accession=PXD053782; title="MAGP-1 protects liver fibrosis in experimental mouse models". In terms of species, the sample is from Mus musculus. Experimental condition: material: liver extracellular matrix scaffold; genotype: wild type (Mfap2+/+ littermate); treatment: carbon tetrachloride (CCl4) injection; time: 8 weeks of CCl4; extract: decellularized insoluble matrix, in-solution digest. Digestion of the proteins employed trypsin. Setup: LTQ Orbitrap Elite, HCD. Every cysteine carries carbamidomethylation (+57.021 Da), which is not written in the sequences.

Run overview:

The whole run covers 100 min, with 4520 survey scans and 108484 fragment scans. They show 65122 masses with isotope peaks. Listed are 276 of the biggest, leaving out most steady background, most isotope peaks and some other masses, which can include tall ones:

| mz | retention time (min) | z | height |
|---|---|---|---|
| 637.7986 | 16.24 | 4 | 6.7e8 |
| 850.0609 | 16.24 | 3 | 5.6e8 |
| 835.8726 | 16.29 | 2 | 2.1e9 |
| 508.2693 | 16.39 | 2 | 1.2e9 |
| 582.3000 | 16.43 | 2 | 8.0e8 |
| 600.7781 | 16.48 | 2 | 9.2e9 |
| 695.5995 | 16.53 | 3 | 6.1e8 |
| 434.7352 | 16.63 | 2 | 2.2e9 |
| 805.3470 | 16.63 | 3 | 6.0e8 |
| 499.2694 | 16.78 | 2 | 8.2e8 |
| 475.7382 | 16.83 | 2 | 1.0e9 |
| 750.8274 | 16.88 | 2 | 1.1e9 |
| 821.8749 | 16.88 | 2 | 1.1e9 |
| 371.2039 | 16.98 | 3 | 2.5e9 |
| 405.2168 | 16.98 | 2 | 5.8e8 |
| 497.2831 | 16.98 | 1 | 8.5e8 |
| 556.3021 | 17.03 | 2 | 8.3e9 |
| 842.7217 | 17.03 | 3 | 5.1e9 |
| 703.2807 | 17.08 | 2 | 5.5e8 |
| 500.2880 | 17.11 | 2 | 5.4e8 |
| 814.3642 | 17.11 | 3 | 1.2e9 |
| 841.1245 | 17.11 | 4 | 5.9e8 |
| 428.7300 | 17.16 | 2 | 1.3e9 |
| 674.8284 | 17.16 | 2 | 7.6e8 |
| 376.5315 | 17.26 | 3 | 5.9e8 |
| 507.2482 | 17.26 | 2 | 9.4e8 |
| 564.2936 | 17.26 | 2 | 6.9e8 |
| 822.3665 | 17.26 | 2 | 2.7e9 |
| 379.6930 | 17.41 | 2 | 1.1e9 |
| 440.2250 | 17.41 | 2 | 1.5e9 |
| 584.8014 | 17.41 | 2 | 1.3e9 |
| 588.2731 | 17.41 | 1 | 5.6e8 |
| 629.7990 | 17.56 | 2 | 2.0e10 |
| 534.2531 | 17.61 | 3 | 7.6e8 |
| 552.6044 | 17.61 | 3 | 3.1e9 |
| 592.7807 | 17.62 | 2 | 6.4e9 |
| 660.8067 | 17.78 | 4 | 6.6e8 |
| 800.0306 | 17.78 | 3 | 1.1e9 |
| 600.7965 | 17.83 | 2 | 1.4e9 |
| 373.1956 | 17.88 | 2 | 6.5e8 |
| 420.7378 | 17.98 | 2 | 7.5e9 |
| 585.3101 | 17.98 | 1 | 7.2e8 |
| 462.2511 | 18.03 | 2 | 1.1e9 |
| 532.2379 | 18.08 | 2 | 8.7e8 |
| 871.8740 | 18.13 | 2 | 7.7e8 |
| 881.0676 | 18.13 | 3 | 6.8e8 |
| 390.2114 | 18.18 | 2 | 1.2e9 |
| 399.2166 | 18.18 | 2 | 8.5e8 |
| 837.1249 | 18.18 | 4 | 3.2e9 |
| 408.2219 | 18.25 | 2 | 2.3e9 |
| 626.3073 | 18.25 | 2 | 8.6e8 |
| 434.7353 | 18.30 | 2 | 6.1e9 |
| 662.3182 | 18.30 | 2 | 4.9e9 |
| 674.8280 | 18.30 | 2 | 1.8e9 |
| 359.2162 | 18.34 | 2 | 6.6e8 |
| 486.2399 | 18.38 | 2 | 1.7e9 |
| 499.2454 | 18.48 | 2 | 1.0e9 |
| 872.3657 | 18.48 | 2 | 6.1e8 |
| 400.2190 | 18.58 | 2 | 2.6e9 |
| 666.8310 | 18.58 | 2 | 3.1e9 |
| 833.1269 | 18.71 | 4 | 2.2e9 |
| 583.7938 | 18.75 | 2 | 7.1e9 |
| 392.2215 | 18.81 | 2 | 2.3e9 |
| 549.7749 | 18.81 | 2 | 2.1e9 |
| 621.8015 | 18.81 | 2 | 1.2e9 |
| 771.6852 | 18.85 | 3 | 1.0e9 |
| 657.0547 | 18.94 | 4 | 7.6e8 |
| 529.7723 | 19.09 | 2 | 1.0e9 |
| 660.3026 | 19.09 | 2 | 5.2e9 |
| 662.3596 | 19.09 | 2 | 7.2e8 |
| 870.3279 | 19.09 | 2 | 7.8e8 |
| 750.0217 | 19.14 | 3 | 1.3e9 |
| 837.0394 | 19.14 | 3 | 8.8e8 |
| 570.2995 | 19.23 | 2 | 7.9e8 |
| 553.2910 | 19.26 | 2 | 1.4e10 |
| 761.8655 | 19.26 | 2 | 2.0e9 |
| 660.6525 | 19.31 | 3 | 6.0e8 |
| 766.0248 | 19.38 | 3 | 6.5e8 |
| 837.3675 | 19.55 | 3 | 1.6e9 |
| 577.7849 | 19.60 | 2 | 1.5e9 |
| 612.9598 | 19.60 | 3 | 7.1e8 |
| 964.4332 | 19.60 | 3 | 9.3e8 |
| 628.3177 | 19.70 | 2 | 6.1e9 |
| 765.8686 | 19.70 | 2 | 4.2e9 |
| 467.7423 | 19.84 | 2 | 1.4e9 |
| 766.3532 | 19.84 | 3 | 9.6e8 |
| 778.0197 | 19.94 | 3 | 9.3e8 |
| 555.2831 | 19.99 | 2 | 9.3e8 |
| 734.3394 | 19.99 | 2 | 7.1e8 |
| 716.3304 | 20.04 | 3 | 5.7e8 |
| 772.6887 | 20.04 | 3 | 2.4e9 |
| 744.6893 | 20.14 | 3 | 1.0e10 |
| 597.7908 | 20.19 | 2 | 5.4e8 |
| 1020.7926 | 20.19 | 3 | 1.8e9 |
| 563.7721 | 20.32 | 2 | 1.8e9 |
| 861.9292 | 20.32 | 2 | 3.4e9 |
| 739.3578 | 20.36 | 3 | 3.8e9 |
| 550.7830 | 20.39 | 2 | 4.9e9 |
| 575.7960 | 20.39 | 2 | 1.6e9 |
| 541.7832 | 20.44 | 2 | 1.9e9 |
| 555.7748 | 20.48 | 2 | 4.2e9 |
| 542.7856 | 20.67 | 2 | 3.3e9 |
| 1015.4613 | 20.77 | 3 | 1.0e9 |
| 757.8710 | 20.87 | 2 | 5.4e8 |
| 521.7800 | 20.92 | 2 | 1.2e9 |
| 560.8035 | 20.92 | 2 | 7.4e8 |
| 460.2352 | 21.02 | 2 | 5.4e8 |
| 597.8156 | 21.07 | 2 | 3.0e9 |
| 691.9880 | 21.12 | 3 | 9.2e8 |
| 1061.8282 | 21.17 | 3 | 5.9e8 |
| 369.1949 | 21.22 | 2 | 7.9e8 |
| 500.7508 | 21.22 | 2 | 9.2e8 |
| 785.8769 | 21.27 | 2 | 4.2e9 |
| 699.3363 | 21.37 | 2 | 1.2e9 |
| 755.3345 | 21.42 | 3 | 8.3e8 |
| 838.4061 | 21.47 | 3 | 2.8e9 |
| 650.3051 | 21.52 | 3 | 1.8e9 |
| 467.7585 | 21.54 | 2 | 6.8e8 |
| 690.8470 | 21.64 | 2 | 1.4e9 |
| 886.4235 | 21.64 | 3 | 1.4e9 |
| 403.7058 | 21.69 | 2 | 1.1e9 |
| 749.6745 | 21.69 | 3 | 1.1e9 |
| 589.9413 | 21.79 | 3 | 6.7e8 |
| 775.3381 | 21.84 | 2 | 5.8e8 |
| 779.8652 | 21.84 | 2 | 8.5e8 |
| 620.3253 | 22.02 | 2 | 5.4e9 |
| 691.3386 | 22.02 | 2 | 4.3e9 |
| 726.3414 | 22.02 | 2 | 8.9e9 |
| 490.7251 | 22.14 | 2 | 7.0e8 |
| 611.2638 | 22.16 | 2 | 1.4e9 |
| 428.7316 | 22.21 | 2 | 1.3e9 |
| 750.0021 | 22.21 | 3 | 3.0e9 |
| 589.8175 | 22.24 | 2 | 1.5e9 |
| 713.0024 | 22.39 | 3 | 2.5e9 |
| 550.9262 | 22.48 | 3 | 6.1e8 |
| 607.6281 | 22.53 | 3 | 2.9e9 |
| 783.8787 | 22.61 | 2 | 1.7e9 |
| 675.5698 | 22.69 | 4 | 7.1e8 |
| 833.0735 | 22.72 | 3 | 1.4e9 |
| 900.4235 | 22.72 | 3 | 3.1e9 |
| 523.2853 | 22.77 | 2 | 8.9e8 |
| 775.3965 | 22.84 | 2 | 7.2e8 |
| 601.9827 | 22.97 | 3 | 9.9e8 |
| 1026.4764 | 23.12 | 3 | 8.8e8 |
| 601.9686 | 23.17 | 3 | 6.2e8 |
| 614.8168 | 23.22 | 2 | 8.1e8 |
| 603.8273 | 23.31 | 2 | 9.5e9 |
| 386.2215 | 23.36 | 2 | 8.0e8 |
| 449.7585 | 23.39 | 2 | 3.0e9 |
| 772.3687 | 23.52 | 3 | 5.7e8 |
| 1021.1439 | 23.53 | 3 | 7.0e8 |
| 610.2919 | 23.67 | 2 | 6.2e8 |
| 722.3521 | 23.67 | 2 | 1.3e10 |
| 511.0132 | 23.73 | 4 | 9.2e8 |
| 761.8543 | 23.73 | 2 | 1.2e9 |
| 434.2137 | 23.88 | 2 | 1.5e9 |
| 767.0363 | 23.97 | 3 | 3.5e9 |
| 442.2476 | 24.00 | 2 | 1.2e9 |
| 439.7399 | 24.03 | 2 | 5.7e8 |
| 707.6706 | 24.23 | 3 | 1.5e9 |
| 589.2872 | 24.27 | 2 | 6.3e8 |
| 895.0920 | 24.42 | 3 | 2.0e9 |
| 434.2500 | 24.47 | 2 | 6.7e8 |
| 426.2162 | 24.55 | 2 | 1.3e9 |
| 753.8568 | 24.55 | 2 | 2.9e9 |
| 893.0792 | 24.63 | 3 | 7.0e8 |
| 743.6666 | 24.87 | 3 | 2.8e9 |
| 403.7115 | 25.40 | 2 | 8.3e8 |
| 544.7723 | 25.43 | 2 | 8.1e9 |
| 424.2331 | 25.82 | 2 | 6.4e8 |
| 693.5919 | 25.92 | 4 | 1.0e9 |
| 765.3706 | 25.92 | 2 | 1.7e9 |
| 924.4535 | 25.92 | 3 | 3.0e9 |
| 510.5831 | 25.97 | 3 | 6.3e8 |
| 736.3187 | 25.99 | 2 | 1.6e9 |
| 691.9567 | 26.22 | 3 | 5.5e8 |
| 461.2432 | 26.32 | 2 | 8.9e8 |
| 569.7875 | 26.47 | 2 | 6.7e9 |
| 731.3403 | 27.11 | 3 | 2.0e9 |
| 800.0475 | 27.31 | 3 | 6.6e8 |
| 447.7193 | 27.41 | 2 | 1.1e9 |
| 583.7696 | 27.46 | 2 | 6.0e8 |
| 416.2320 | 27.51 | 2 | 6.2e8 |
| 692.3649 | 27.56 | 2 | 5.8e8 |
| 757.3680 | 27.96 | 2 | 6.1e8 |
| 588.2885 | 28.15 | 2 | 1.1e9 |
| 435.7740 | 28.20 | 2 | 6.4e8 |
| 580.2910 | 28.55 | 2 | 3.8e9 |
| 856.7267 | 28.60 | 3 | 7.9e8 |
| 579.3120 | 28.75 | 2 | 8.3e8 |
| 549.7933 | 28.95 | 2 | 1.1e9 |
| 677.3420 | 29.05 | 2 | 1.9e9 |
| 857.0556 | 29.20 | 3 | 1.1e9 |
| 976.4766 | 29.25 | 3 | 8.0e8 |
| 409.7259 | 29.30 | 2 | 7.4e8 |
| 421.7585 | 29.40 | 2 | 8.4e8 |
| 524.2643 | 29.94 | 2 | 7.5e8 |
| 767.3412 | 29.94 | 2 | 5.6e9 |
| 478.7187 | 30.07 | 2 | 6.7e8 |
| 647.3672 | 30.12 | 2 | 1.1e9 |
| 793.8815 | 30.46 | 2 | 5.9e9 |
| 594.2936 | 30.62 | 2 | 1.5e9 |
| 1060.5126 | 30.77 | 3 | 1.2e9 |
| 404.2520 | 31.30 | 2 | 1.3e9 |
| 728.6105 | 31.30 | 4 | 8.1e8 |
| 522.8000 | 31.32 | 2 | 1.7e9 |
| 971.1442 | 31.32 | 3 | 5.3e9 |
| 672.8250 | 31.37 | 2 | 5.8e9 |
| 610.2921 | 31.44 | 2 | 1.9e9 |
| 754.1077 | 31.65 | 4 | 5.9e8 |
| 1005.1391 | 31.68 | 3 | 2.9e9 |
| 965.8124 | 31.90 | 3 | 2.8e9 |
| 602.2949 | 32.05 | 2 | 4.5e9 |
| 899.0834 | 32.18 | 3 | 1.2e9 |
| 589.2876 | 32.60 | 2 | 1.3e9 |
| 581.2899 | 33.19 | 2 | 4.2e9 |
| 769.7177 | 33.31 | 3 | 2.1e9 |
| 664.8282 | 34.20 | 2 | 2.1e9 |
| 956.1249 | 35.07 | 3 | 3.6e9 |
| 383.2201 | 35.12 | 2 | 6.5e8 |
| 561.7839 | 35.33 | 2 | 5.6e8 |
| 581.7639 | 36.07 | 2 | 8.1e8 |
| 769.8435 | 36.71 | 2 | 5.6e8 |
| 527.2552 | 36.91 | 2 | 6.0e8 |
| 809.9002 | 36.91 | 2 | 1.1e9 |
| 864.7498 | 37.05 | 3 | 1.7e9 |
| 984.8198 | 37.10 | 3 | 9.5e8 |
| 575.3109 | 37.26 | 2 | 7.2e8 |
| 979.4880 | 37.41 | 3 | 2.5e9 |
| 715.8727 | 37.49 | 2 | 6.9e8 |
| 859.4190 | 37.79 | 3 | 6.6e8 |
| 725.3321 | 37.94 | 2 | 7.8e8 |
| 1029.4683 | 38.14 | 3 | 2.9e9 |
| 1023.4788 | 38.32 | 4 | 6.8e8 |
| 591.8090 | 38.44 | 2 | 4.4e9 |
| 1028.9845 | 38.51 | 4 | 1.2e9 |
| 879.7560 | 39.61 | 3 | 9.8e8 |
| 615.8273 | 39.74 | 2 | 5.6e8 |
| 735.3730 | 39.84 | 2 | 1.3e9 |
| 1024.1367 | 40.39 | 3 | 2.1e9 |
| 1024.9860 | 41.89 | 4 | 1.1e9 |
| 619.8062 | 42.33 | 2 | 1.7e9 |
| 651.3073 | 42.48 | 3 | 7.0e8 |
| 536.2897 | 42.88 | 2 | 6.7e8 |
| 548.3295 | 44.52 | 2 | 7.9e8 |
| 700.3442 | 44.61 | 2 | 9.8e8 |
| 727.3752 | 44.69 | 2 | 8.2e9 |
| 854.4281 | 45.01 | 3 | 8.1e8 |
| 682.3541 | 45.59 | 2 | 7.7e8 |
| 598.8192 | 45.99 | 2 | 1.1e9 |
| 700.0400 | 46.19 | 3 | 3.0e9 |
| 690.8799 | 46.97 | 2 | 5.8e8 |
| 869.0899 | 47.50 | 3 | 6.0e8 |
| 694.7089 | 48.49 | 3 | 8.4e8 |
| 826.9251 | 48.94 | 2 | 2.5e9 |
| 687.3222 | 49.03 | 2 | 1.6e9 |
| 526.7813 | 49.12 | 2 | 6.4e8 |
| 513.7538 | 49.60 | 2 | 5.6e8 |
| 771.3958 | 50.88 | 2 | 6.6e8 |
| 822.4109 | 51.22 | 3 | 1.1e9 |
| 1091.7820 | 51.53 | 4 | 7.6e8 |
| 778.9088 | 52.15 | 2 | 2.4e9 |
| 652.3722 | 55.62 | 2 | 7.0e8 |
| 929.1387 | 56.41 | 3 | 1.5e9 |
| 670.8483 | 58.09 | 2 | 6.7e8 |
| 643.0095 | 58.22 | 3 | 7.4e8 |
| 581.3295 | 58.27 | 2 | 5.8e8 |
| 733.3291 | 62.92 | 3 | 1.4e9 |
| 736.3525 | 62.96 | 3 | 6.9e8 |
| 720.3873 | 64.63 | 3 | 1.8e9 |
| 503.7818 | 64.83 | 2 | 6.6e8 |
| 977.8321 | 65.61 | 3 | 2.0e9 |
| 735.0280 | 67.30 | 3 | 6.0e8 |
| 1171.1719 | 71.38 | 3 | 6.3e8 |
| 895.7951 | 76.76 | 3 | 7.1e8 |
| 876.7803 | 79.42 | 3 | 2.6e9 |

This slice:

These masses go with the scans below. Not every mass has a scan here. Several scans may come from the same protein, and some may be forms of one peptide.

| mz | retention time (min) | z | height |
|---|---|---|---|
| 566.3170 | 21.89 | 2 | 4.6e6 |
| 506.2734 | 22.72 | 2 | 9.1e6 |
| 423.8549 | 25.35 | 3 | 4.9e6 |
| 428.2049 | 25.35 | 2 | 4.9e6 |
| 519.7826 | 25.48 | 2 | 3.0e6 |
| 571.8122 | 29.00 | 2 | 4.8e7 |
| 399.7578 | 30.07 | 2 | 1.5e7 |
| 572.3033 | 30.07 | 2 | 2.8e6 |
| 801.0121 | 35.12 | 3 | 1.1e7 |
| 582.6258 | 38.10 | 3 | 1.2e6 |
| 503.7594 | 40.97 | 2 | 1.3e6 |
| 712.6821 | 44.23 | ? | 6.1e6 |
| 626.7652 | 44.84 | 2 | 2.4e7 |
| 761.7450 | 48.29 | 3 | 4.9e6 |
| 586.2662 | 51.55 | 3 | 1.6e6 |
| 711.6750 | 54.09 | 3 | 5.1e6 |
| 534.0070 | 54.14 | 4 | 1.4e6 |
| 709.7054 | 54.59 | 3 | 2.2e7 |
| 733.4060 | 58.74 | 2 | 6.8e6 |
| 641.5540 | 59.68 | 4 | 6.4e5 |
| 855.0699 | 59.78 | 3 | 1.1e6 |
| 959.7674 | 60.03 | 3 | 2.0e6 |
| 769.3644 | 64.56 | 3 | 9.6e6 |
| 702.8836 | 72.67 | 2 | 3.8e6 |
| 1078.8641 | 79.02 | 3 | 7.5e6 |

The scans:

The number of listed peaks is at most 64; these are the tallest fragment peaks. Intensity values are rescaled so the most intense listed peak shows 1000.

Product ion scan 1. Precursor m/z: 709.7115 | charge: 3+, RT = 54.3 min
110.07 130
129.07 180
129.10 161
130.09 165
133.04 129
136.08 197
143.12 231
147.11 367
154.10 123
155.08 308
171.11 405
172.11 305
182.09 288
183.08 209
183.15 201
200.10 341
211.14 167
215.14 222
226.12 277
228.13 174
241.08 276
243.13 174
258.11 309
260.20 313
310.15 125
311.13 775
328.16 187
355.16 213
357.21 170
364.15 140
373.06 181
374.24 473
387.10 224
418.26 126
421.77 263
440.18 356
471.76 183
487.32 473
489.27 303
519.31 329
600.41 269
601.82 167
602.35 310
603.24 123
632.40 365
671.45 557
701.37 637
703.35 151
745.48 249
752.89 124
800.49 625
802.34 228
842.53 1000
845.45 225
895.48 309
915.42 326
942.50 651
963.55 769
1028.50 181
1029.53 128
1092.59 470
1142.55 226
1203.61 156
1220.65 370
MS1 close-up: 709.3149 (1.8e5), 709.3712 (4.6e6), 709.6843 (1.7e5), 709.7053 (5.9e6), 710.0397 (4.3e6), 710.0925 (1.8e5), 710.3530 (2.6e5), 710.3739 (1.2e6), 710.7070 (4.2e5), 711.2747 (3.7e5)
Putative IDs:
  AVLPQESEGSGTEPLITGTLK (90%)
Peak identities:
y8	842.53
b2	171.11
y1	147.11
y6	632.40
y5	519.31
y2	260.20
y8++	421.77
y7	745.48
a2	143.12
PQE internal	355.16
y1-NH3	130.09
y1-H2O	129.10
y4	418.26
Probable co-eluting peptide: QAQEYEALLNIK, 2+, precursor 710.38. Ions: b2 200.10, b3 328.16, y3 374.24, y4 487.32, y5 600.41, y6 671.45, y7 800.49, y8 963.55, y9 1092.59, y10 1220.65

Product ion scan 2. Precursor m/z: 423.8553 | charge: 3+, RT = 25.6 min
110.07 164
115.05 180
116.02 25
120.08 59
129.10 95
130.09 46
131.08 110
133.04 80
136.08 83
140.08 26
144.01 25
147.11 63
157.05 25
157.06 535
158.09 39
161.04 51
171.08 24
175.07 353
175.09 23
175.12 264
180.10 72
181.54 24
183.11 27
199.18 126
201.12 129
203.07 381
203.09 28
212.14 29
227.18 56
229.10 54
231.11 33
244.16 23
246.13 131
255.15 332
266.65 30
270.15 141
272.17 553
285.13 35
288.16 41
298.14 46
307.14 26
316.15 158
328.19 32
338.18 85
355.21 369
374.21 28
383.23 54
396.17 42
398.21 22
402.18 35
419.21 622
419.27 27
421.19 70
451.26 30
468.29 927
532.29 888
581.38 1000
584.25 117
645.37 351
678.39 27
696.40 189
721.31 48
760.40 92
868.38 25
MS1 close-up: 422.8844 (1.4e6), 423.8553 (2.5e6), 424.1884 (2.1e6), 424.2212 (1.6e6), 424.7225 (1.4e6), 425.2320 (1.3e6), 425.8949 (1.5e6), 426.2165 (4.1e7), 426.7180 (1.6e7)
Putative IDs:
  CIQFHYGGCK (90%)
Peak identities:
immonium H	110.07
a2	246.13
y5	584.25
y1-H2O	129.10
immonium Y	136.08
a1	133.04
y4	421.19
y1	147.11
immonium F	120.08
y6	721.31
y1-NH3	130.09
b3	402.18
y2	307.14
y7	868.38
Probable co-eluting peptide: SDLLM(ox)PR, 2+, precursor 424.22. Ions: y1 175.12, b2 203.07, y2 272.17, b3 316.15, y3 419.21, y4 532.29, y5 645.37, y6 760.40

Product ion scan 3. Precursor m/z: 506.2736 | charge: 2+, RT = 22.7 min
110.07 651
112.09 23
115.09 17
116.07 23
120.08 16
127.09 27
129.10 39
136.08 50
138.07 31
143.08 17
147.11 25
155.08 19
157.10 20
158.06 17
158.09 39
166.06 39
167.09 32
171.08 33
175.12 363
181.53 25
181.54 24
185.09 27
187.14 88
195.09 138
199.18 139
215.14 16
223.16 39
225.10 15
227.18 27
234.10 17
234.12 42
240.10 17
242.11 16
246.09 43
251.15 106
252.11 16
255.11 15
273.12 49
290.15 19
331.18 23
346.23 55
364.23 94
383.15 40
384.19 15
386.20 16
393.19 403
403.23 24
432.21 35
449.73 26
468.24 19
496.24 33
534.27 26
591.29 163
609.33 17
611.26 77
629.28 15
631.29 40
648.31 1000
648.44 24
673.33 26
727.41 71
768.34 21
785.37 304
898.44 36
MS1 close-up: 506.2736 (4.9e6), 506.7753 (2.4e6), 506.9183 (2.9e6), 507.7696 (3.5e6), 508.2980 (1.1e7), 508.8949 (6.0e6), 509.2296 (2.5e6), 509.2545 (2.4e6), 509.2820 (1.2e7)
Putative IDs:
  ILHGGMIDR (99%)
Peak identities:
y6	648.31
immonium H	110.07
y7++	393.19
y1	175.12
y7	785.37
y5	591.29
a2	199.18
HG internal	195.09
LH internal	251.15
b3	364.23
b3-H2O	346.23
y2-NH3	273.12
GGM internal	246.09
HGGM internal	383.15
LH-CO internal	223.16
y1-NH3	158.09
HG-CO internal	167.09
b2	227.18
y8++	449.73
y4	534.27
y3	403.23
immonium R-NH3	112.09
y7-NH3	768.34
y2	290.15
HGG internal	252.11
y3-NH3	386.20
y7-H2O++	384.19

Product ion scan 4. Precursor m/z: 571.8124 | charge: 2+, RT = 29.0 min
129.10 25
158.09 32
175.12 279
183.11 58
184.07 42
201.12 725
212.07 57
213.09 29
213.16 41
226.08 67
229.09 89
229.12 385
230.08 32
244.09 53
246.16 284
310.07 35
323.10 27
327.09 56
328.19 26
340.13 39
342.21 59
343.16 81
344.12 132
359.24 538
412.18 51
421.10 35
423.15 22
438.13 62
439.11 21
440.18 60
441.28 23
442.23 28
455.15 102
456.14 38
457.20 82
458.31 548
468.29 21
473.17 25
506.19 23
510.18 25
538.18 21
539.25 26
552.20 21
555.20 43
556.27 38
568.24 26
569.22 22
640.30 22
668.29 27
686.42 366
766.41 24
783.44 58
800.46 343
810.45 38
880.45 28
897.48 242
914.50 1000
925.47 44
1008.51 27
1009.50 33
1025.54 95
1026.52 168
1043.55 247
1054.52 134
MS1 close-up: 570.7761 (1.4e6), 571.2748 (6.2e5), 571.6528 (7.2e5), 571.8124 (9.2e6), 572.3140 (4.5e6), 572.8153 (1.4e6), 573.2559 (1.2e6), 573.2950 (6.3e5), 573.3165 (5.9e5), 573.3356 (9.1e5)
Putative IDs:
  VENNDLVIAR (99%)
Peak identities:
y8	914.50
a2	201.12
y4	458.31
y3	359.24
b2	229.12
y6	686.42
y7	800.46
y2	246.16
y1	175.12
y9	1043.55
y9-NH3	1026.52
NND internal	344.12
y9-H2O	1025.54
NN internal	229.09
b4	457.20
b3	343.16
EN-H2O internal	226.08
b4-NH3	440.18
y3-NH3	342.21
y7-NH3	783.44
EN internal	244.09
b5-NH3	555.20
LV internal	213.16
y1-NH3	158.09
ND internal	230.08
b8-NH3	880.45
NDLV internal	442.23
b6-NH3	668.29
DLV internal	328.19
ENND internal	473.17
y4-NH3	441.28

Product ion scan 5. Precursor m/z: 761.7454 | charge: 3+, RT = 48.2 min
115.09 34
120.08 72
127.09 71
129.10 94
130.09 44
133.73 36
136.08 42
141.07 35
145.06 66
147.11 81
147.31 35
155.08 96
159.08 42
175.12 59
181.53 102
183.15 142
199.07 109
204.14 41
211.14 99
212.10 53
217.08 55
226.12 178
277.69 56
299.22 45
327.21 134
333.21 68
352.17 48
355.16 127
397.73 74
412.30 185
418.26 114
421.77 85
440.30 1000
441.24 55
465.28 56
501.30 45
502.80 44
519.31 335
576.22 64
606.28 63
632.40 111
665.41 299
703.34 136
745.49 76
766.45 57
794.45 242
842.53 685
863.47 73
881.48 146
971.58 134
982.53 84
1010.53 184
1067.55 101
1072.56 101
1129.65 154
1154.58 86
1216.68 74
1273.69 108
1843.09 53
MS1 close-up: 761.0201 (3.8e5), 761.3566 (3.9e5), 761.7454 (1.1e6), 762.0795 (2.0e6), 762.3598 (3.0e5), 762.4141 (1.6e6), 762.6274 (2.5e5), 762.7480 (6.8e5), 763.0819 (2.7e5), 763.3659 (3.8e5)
Relative to scan 1, the neutral mass is about 156.10 Da heavier. Shared peaks include scan 1's y1, y4, y5, y6, y7, y8 and y8++. Shifted by that mass: scan 1's b2 to 327.21 (b3 here).
Putative IDs:
  RAVLPQESEGSGTEPLITGTLK (99%)
Peak identities:
b4	440.30
y8	842.53
y5	519.31
b6	665.41
b7	794.45
a4	412.30
b9	1010.53
PQ internal	226.12
y11	1129.65
b8	881.48
LP-CO internal	183.15
b3	327.21
y9	971.58
PQE internal	355.16
y4	418.26
y6	632.40
ES-H2O internal	199.07
y13	1273.69
b10	1067.55
LP internal	211.14
y1-H2O	129.10
b11	1154.58
y8++	421.77
a9	982.53
y1	147.11
y7	745.49
b7++	397.73
y12	1216.68
b8-H2O	863.47
b6++	333.21
GS internal	145.06
a7	766.45
ES internal	217.08
TEPL internal	441.24
y5-H2O	501.30
a3	299.22
y1-NH3	130.09
GT internal	159.08
GT-H2O internal	141.07

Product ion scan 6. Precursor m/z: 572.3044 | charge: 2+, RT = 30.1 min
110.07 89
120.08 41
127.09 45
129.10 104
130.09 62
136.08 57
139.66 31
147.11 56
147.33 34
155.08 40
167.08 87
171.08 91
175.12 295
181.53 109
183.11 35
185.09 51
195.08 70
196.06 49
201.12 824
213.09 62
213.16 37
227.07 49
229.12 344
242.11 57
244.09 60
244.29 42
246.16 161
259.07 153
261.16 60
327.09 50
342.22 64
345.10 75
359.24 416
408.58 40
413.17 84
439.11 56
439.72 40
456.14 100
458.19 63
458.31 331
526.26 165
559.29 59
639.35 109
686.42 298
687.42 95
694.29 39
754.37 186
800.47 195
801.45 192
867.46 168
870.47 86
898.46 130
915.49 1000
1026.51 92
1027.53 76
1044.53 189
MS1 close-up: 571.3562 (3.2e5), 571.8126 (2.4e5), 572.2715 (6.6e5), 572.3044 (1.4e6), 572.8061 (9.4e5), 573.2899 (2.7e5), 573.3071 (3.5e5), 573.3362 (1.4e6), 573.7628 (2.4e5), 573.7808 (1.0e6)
Against scan 4, the neutral mass is about 0.98 Da heavier. Shared peaks include scan 4's b2, y1, y2, y3, y4 and y6. Moved by the same mass: scan 4's b4 to 458.19, y7 to 801.45, y8 to 915.49, y9 to 1044.53.
Putative IDs:
  VENN(deam)DLVIAR (60%)
  VEN(deam)NDLVIAR (40%)
Peak identities for the first candidate:
y8	915.49
a2	201.12
y3	359.24
b2	229.12
y4	458.31
y6	686.42
y1	175.12
y7	801.45
y9	1044.53
y2	246.16
b8	898.46
NN(deam)D internal	345.10
y3-NH3	342.22
b4	458.19
EN internal	244.09
LV internal	213.16

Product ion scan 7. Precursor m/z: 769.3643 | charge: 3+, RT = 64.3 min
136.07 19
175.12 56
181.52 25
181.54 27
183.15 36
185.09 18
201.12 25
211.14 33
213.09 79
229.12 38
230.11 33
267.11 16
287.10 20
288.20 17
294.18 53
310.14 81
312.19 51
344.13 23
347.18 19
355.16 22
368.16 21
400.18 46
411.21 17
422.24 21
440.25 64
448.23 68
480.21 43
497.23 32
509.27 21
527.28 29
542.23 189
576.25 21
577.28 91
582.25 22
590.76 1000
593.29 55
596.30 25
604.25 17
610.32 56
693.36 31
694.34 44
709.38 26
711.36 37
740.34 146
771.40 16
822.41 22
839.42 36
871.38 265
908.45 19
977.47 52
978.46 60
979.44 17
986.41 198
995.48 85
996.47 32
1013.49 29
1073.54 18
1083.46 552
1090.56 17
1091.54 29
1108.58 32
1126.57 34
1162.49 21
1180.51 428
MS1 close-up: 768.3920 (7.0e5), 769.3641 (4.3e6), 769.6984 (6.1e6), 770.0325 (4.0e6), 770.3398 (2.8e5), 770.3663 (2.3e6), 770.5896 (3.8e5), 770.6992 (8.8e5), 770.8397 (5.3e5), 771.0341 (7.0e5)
Putative IDs:
  LDGNPLTQSSLPPDMYECLR (99%)
Peak identities:
y9++	590.76
y8	1083.46
y9	1180.51
y6	871.38
y7	986.41
y8++	542.23
y5	740.34
y4	577.28
b10-H2O	995.48
PPD internal	310.14
PD internal	213.09
y3	448.23
PLTQ internal	440.25
b6	610.32
y1	175.12
b6-NH3	593.29
PLT-H2O internal	294.18
PLT internal	312.19
b4	400.18
b7-NH3	694.34
b5-NH3	480.21
b2	229.12
b7	711.36
b8	839.42
PL-CO internal	183.15
b11	1126.57
TQ internal	230.11
PL internal	211.14
b5	497.23
b10-NH3	996.47
b7-H2O	693.36
b10	1013.49
PLTQS internal	527.28
a2	201.12
PDM internal	344.13
y9-NH3++	582.25
y9-H2O	1162.49
DGN internal	287.10
immonium Y	136.07
b9-H2O	908.45
PD-CO internal	185.09
PPDMY internal	604.25
y2	288.20

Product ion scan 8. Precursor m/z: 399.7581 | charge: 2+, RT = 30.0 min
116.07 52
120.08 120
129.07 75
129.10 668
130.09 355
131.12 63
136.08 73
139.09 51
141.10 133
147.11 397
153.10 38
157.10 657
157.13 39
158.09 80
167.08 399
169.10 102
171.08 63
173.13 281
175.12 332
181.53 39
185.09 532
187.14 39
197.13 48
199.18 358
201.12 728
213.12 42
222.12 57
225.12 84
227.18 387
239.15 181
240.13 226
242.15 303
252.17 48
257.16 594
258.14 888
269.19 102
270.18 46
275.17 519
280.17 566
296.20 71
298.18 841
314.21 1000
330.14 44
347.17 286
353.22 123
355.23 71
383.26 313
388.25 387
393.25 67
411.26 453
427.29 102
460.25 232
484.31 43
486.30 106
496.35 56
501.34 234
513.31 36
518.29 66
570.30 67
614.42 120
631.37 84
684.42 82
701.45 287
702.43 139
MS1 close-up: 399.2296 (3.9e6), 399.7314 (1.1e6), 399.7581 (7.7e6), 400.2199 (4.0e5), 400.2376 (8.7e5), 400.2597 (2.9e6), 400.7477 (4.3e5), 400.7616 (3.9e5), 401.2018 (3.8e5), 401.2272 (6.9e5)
Putative IDs:
  PSLLIQK (90%)
Peak identities:
SLL internal	314.21
y2-NH3	258.14
b3	298.18
SL internal	201.12
y1-H2O	129.10
a2	157.10
y2-H2O	257.16
b3-H2O	280.17
b2	185.09
y2	275.17
b4	411.26
b2-H2O	167.08
y1	147.11
y3	388.25
LL internal	227.18
LL-CO internal	199.18
y1-NH3	130.09
a4	383.26
IQ internal	242.15
y6	701.45
SL-CO internal	173.13
y4	501.34
y5	614.42
SLLI internal	427.29
y6-NH3	684.42
SLL-H2O internal	296.20
LIQ internal	355.23
b4-H2O	393.25
a3	270.18
y4-NH3	484.31

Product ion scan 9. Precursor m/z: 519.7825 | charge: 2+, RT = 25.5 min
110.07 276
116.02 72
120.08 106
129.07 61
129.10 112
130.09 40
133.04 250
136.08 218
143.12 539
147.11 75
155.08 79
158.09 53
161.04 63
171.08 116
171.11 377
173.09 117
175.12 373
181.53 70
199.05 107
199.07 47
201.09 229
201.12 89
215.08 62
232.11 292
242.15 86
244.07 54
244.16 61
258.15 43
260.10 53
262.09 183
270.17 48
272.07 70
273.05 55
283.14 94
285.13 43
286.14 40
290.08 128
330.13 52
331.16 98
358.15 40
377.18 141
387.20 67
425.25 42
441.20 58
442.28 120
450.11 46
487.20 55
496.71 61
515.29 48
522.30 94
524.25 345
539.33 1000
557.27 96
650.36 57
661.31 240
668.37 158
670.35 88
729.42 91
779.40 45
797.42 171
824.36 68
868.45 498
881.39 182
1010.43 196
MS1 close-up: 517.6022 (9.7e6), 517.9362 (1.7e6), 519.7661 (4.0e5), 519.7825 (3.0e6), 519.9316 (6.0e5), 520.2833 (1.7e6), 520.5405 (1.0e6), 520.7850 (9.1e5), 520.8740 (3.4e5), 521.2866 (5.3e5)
Putative IDs:
  AVAEEPPGLR (99%)
Peak identities:
y5	539.33
a2	143.12
y8	868.45
b2	171.11
y1	175.12
AE internal	201.09
y7	797.42
y6	668.37
y4	442.28
AE-CO internal	173.09
y5-NH3	522.30
b3	242.15
PG internal	155.08
y6-H2O	650.36
y1-NH3	158.09
AEE internal	330.13
y5++	270.17
y7-H2O	779.40
y4-NH3	425.25
Probable co-eluting peptide: CECVEGYHFSDR, 3+, precursor 520.21. Ions: b2 290.08, y3 377.18, b3 450.11, y4 524.25, y5 661.31, y7 881.39, y8 1010.43

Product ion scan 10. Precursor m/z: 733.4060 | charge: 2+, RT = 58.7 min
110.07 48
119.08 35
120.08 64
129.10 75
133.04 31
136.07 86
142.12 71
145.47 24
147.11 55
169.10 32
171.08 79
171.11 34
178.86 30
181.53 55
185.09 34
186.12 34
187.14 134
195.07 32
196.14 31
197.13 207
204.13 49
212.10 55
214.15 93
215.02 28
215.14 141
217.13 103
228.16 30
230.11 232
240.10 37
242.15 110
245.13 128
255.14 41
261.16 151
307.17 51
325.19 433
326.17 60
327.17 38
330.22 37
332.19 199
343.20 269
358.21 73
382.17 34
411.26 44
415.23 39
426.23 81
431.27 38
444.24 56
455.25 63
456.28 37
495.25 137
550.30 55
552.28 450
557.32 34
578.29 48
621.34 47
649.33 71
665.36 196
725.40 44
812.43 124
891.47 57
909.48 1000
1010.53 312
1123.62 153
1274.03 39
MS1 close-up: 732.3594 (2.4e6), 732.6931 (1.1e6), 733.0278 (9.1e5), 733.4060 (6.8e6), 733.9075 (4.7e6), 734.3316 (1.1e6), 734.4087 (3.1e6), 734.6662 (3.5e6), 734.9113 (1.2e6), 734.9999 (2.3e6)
Putative IDs:
  ITQLTPFIGYAGGK (99%)
Peak identities:
y9	909.48
y6	552.28
b3-H2O	325.19
y10	1010.53
b3	343.20
TQ internal	230.11
b2-H2O	197.13
y4	332.19
y7	665.36
y11	1123.62
y3	261.16
b2	215.14
y5	495.25
a2	187.14
PF internal	245.13
y8	812.43
QL internal	242.15
PF-CO internal	217.13
QL-CO internal	214.15
immonium Y	136.07
y1-H2O	129.10
PFI internal	358.21
PFIGYA internal	649.33
immonium F	120.08
y9++	455.25
b3-NH3	326.17
TQLT internal	444.24
TQ-H2O internal	212.10
y1	147.11
y2	204.13
PFIGY internal	578.29
PFIG internal	415.23
b4	456.28
IG internal	171.11
y2-H2O	186.12

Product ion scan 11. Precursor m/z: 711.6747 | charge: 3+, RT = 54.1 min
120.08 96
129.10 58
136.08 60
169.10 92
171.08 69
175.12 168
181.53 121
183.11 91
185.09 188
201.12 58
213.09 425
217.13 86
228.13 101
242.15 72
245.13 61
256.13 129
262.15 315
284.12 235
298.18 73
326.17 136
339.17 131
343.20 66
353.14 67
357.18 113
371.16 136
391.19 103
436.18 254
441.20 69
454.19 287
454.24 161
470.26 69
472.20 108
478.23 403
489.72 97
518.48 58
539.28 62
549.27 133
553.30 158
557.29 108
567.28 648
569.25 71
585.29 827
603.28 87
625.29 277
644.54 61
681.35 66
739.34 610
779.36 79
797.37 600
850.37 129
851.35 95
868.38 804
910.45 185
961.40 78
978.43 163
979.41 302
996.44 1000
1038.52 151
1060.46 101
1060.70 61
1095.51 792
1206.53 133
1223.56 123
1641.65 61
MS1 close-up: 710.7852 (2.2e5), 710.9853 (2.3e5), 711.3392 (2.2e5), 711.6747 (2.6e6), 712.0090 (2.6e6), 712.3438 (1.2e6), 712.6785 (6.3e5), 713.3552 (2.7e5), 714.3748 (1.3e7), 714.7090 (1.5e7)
Putative IDs:
  DPASTLPDIQVQENFSESR (99%)
Peak identities:
y8	996.44
b6	585.29
y7	868.38
y9	1095.51
b6-H2O	567.28
y6	739.34
b8	797.37
b2	213.09
y4	478.23
y2	262.15
y8-NH3	979.41
b5-H2O	454.19
y5	625.29
b3	284.12
a2	185.09
b9	910.45
y1	175.12
y8-H2O	978.43
PDIQV internal	553.30
b10	1038.52
b4	371.16
LPD internal	326.17
y10-NH3	1206.53
y7-H2O	850.37
a3	256.13
y10	1223.56
DIQ internal	357.18
b5	472.20
a6	557.29
y3	391.19
QV internal	228.13
y8-H2O++	489.72
immonium F	120.08
y7-NH3	851.35
PA internal	169.10
y10-H2O++	603.28
b8-H2O	779.36
IQ internal	242.15
b4-H2O	353.14
PDIQVQ internal	681.35
y2-NH3	245.13

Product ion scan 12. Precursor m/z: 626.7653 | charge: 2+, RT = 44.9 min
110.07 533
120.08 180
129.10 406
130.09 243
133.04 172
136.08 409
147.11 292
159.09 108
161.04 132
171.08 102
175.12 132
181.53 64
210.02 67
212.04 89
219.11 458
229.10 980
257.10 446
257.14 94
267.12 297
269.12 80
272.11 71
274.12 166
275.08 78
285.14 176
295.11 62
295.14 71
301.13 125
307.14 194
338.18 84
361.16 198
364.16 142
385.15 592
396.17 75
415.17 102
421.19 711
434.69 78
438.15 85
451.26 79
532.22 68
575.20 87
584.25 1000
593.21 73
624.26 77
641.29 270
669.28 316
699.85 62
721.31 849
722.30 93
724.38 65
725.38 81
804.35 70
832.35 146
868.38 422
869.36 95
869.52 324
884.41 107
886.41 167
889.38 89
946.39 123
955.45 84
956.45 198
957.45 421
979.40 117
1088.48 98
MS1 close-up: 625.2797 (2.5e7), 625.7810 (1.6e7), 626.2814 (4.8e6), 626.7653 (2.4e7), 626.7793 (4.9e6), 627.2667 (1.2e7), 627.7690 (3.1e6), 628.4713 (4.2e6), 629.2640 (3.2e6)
Against scan 2, the neutral mass is about 17.03 Da lighter. The peaks in common include that scan's y1, y2, y4, y5, y6 and y7. Moved by the same mass: that scan's b3 to 385.15.
Putative IDs:
  CIQ(-nh3)FHYGGCK (75%)
  another sequence or form (25%)
Peak identities:
y5	584.25
y6	721.31
y4	421.19
b3	385.15
immonium H	110.07
y7	868.38
immonium Y	136.08
y1-H2O	129.10
b5	669.28
y1	147.11
a5	641.29
y1-NH3	130.09
y6++	361.16
y2	307.14
immonium F	120.08
FH internal	285.14
a1	133.04
b2	274.12
b6	832.35
y3	364.16
HY internal	301.13
b8	946.39
y8	979.40
HYGG internal	415.17
FH-CO internal	257.14
YGGC internal	438.15
GGC internal	275.08
y7++	434.69
a6	804.35
b4	532.22

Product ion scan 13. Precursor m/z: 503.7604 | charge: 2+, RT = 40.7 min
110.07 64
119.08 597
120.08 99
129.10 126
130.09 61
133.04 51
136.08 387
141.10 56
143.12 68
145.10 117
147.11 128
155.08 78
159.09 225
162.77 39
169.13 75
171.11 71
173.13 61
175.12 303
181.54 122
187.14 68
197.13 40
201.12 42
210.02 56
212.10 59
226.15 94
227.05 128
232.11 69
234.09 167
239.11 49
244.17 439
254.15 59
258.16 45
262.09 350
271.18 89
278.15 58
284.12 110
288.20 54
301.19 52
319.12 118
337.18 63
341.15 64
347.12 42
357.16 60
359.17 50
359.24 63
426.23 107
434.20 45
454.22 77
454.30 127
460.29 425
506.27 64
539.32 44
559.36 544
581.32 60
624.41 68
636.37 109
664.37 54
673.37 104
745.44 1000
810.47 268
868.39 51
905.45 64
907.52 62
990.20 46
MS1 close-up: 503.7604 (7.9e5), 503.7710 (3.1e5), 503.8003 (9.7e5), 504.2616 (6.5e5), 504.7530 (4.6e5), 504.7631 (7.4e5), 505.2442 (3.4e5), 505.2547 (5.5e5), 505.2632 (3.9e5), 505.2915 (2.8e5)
Putative IDs:
  TCWVTAIR (99%)
Peak identities:
y6	745.44
y5	559.36
y4	460.29
b2	262.09
y1	175.12
immonium W	159.09
a2	234.09
y2-NH3	271.18
y3	359.24
y2	288.20
immonium C(cam)	133.04

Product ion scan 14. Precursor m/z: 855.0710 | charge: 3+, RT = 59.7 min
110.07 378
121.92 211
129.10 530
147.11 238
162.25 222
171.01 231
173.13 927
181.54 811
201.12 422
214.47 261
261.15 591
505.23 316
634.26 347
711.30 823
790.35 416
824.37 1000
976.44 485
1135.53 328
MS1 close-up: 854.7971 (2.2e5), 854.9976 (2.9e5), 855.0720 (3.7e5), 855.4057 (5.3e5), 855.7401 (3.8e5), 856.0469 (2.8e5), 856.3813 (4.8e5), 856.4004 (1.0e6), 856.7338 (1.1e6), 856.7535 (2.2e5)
Putative IDs:
  TVEDHELPTEVLSHWGVEEDNK (90%)
Peak identities:
b7	824.37
a2	173.13
b6	711.30
y2	261.15
y1-H2O	129.10
y8	976.44
b2	201.12
y7	790.35
immonium H	110.07
y5	634.26
y4	505.23
y1	147.11

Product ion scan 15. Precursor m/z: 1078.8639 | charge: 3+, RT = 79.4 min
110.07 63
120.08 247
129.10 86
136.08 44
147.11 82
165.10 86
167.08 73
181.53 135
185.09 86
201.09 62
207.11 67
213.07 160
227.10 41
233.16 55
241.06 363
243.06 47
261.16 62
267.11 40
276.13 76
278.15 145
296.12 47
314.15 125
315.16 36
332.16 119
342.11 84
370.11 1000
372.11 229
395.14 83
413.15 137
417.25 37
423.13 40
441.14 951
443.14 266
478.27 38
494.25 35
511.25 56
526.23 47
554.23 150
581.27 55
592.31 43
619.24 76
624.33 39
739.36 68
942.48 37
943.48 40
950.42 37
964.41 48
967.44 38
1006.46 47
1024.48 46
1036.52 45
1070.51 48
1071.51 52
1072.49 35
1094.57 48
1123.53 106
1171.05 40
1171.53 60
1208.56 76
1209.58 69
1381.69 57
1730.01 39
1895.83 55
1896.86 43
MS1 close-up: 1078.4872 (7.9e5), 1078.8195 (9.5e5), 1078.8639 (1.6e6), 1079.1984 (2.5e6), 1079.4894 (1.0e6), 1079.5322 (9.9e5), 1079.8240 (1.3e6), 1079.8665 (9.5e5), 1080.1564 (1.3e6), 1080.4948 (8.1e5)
Putative IDs:
  LSHNELADSGVPGNSFN(deam)ISSLLELDLSYNK (50%)
  LSHNELADSGVPGN(deam)SFNISSLLELDLSYNK (35%)
Peak identities for the first candidate:
immonium F	120.08
b11	1123.53
y1-H2O	129.10
y1	147.11
y6	739.36
immonium H	110.07
y2	261.16
y4	511.25
b5	581.27
y9	1094.57
b10-H2O	1006.46
b10	1024.48
immonium Y	136.08
y5	624.33
b9	967.44
b9-NH3	950.42

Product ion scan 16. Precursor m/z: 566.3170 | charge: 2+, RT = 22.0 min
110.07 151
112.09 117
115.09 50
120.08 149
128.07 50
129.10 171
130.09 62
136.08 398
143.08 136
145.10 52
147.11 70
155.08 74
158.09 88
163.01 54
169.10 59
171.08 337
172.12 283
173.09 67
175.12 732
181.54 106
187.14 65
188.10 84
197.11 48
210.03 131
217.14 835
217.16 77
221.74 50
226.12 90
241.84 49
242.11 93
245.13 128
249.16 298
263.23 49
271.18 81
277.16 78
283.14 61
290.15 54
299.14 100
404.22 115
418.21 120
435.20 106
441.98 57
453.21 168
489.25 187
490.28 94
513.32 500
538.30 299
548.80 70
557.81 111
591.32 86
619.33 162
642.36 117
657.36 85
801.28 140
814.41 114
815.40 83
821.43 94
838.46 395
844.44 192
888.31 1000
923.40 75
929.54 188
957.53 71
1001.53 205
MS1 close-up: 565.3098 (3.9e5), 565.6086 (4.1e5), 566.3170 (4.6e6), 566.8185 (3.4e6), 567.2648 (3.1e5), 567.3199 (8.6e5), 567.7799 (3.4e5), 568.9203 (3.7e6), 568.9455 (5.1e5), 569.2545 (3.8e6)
Putative IDs:
  LYGREPQLR (98%)
Peak identities:
y1	175.12
y4	513.32
immonium Y	136.08
y7-NH3	838.46
a2	249.16
y8-NH3	1001.53
b7	844.44
b5	619.33
y5	642.36
immonium R-NH3	112.09
prec-NH3++	557.81
b4	490.28
y1-NH3	158.09
a5	591.32
y2-NH3	271.18
b2	277.16
b8	957.53

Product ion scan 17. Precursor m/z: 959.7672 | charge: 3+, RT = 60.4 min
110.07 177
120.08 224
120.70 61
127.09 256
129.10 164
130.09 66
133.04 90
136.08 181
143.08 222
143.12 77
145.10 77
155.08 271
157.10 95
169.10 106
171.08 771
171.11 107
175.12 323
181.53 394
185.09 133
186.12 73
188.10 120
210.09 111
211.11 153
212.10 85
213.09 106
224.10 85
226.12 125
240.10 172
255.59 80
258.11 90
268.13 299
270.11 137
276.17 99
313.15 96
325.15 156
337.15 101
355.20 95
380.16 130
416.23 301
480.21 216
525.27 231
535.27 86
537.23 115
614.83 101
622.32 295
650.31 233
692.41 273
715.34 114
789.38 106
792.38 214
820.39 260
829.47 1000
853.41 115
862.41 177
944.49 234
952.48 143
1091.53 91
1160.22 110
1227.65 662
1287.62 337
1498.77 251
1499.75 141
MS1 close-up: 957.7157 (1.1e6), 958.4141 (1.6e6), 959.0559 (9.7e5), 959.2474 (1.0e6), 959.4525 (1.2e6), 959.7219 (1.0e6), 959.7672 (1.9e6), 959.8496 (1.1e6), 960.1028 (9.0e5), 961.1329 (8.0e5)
Putative IDs: no confident match

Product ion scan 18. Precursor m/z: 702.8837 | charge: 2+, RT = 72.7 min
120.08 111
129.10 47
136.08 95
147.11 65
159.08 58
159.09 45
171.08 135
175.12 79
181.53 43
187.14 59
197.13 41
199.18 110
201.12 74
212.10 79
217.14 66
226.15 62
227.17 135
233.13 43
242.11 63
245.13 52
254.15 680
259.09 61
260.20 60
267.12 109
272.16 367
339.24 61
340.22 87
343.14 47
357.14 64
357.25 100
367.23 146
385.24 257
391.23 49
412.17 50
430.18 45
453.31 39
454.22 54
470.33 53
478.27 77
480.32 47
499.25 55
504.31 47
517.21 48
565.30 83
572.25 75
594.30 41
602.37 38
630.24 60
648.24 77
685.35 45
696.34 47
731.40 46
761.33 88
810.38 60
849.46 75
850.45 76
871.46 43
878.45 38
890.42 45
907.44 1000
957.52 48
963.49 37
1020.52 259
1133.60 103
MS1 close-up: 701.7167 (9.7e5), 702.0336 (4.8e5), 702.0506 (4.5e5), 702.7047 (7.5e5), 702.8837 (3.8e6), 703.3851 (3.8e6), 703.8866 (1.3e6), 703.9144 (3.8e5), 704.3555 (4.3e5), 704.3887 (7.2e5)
Putative IDs:
  GTILLPNMSSMLK (65%)
  GTILIPNMSSMLK (35%)
Peak identities for the first candidate:
y8	907.44
b3-H2O	254.15
b3	272.16
y9	1020.52
b4	385.24
b4-H2O	367.23
IL internal	227.17
IL-CO internal	199.18
y10	1133.60
a4	357.25
y5	565.30
PN internal	212.10
y4	478.27
PNMSSM internal	648.24
ML-CO internal	217.14
y1	147.11
y7	810.38
y2	260.20
b2	159.08
y8++	454.22
ML internal	245.13
y3	391.23
PNMSS internal	517.21
PNM internal	343.14
y6	696.34
b5-H2O	480.32
y1-H2O	129.10
y8-NH3	890.42

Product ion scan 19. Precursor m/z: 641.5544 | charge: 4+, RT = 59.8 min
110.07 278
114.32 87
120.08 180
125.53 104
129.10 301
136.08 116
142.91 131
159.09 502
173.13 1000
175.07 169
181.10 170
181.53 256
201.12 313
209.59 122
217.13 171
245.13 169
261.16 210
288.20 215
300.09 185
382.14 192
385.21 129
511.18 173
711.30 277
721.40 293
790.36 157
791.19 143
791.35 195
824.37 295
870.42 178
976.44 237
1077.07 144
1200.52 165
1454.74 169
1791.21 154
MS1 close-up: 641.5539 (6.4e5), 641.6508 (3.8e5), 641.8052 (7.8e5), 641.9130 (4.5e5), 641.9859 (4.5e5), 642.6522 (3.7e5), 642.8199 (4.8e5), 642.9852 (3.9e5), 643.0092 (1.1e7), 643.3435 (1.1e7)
The same neutral mass as scan 14, in a different charge state and at about the same time. The peaks in common include scan 14's b2, b6, b7, y2, y7 and y8.
Putative IDs:
  TVEDHELPTEVLSHWGVEEDNK (90%)
Peak identities:
a2	173.13
immonium W	159.09
b2	201.12
y1-H2O	129.10
b7	824.37
immonium H	110.07
b6	711.30
y8	976.44
y2	261.16
EDH internal	382.14
y15++	870.42
EDHE internal	511.18
y10	1200.52
y7	790.36

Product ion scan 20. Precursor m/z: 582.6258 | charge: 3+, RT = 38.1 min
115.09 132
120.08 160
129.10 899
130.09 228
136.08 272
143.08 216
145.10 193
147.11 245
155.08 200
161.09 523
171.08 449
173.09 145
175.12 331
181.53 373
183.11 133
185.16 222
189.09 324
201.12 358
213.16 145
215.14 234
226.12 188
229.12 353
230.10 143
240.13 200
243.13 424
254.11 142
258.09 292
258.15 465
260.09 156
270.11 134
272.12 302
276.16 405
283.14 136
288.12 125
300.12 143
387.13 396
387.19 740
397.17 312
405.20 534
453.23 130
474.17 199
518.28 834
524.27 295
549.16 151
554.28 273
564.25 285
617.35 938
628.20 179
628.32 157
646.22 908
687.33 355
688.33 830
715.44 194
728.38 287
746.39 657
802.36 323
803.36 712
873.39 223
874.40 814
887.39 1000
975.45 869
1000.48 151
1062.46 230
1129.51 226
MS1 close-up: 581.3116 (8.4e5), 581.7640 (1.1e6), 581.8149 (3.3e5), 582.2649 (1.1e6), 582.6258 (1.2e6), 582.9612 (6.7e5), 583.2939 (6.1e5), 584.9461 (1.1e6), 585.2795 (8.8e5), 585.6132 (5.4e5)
Putative IDs:
  KLPCESGDLEVIEEK (99%)
Peak identities:
b8	887.39
y5	617.35
PCESGD internal	646.22
y1-H2O	129.10
y4	518.28
y3-H2O	387.19
y6	746.39
y3	405.20
y2-H2O	258.15
y2	276.16
PCE internal	387.13
y6-H2O	728.38
y1	147.11
y1-NH3	130.09
b10	1129.51
PCES internal	474.17
b5	628.32
SGD internal	260.09
b9	1000.48
Probable co-eluting peptide: TSTADYAMFR, 2+, precursor 581.76. Ions: y1 175.12, b2 189.09, y3 453.23, y4 524.27, y5 687.33, y6 802.36, y7 873.39

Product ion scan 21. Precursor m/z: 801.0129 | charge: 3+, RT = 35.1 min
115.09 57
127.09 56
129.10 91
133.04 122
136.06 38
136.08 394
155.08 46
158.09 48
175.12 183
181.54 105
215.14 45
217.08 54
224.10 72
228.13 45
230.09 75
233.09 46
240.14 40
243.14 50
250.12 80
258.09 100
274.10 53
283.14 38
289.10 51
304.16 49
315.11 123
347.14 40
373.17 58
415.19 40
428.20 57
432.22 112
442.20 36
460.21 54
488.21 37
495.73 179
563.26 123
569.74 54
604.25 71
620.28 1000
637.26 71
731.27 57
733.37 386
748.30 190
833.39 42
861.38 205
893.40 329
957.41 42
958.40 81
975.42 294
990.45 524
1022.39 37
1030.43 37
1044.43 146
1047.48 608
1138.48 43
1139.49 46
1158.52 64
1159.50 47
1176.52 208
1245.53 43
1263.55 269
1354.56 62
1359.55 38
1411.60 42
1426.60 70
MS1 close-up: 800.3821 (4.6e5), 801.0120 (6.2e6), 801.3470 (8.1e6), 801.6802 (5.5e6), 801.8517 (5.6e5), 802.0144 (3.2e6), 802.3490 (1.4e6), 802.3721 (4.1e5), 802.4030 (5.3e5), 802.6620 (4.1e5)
Putative IDs:
  KEDSCQLNYSEGPCLGMQER (99%)
Peak identities:
y5	620.28
y9	1047.48
y8	990.45
immonium Y	136.08
y6	733.37
y7	893.40
b8	975.42
y11	1263.55
y10	1176.52
b7	861.38
b6	748.30
y1	175.12
y8++	495.73
y4	563.26
GPC internal	315.11
immonium C(cam)	133.04
y3	432.22
PC internal	258.09
b8-NH3	958.40
PC-CO internal	230.09
y12	1426.60
b11	1354.56
b3	373.17
GPCL internal	428.20
b6-NH3	731.27
GP-CO internal	127.09
SE internal	217.08
b9++	569.74
b4	460.21
SEG internal	274.10
CQ internal	289.10
y2	304.16
y1-NH3	158.09
y10-NH3	1159.50
GP internal	155.08
LN internal	228.13
b9	1138.48
y11-H2O	1245.53
a7	833.39
b8-H2O	957.41
y3-NH3	415.19
b2-H2O	240.14
b8++	488.21
b4-H2O	442.20

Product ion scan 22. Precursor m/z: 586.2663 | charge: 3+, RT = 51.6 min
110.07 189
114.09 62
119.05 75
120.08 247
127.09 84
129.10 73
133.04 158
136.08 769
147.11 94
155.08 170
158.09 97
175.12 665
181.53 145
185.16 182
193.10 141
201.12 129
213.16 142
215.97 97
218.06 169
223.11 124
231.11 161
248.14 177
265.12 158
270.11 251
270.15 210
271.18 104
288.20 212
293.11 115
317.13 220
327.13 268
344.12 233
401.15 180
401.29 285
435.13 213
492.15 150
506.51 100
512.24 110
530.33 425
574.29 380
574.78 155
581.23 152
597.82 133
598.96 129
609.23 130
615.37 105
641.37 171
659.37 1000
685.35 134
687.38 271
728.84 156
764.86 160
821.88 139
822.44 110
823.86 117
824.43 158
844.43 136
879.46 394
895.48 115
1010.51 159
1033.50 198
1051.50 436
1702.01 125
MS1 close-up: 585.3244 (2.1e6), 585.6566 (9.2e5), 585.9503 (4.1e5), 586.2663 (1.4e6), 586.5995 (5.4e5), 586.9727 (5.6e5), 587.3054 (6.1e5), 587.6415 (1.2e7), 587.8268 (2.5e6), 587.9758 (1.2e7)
Putative IDs:
  EYCGVPGDGYEELIR (99%)
Peak identities:
y5	659.37
immonium Y	136.08
y1	175.12
y9	1051.50
y4	530.33
y7	879.46
y3	401.29
PGDG internal	327.13
PGD internal	270.11
CGV internal	317.13
b3-H2O	435.13
y2	288.20
y9-H2O	1033.50
y5-H2O	641.37
PG internal	155.08
CG internal	218.06
a2	265.12
immonium C(cam)	133.04
y10++	574.78
b4-H2O	492.15
b5	609.23
b2	293.11
y6	822.44
y2-NH3	271.18
y1-NH3	158.09
PG-CO internal	127.09

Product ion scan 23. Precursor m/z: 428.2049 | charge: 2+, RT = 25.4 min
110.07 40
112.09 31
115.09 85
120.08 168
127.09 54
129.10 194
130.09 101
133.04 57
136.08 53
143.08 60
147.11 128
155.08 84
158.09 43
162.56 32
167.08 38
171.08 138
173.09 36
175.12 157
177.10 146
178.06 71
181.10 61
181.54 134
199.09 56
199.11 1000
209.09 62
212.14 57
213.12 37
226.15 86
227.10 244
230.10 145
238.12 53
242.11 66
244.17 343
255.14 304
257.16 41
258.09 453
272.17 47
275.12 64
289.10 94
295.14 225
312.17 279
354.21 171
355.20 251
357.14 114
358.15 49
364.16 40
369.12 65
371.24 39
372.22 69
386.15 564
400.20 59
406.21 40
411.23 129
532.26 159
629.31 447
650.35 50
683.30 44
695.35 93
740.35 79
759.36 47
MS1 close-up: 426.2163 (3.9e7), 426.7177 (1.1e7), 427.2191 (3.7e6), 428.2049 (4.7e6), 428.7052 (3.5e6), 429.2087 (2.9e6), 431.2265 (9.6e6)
Putative IDs: no peptide assigned

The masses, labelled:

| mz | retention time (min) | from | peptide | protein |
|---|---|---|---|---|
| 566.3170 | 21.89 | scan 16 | LYGREPQLR | Ambp |
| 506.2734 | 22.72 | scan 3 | ILHGGMIDR | Pals2 |
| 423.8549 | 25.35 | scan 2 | CIQFHYGGCK | Ambp |
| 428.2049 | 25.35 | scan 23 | unassigned | - |
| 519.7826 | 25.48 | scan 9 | AVAEEPPGLR | Abcf1 |
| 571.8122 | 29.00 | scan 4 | VENNDLVIAR | Pals2 |
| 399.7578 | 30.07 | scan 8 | PSLLIQK | - |
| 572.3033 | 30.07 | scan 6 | VENN(deam)DLVIAR (site uncertain) | Pals2 |
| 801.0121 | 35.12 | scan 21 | KEDSCQLNYSEGPCLGMQER | Ambp |
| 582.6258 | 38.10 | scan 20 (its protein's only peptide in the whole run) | KLPCESGDLEVIEEK | Nemf (rests on one peptide) |
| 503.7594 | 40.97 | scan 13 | TCWVTAIR | Grb14 |
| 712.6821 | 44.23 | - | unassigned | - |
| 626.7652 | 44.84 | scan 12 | CIQ(-nh3)FHYGGCK (uncertain) | Ambp, if the peptide is right |
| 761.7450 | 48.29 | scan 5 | RAVLPQESEGSGTEPLITGTLK | Ambp |
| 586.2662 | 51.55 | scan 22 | EYCGVPGDGYEELIR | Ambp |
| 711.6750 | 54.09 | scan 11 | DPASTLPDIQVQENFSESR | Ambp |
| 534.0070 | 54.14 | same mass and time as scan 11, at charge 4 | DPASTLPDIQVQENFSESR | Ambp |
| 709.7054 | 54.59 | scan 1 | AVLPQESEGSGTEPLITGTLK | Ambp |
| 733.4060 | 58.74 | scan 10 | ITQLTPFIGYAGGK | Slc27a2 |
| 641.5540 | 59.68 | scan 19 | TVEDHELPTEVLSHWGVEEDNK | Grb14 |
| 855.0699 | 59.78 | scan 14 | TVEDHELPTEVLSHWGVEEDNK | Grb14 |
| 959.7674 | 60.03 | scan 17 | unassigned | - |
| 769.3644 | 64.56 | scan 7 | LDGNPLTQSSLPPDMYECLR | Lum |
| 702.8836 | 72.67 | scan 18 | GTILLPNMSSMLK (I or L uncertain) | Cyp2d9 |
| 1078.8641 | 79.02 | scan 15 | LSHNELADSGVPGNSFN(deam)ISSLLELDLSYNK (uncertain) | Lum |

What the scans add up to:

- Scans 1, 2, 5, 11, 16, 21 and 22: 7 peptides of Protein AMBP (Ambp, Q07456). These scans cover residues 20-38, 149-157, 204-245, 311-320 and 334-348 of its 349 residues. Scan 12 may belong here too.
- Scans 3, 4 and 6: 2 peptides of Protein PALS2 (Pals2, Q9JLB0). These scans cover residues 146-164 of its 553 residues.
- Scans 7 and 15: 2 peptides of Lumican (Lum, P51885). These scans cover residues 236-265 and 311-330 of its 338 residues.
- Scans 13, 14 and 19: 2 peptides of Growth factor receptor-bound protein 14 (Grb14, Q9JLM9). These scans cover residues 161-182 and 329-336 of its 538 residues.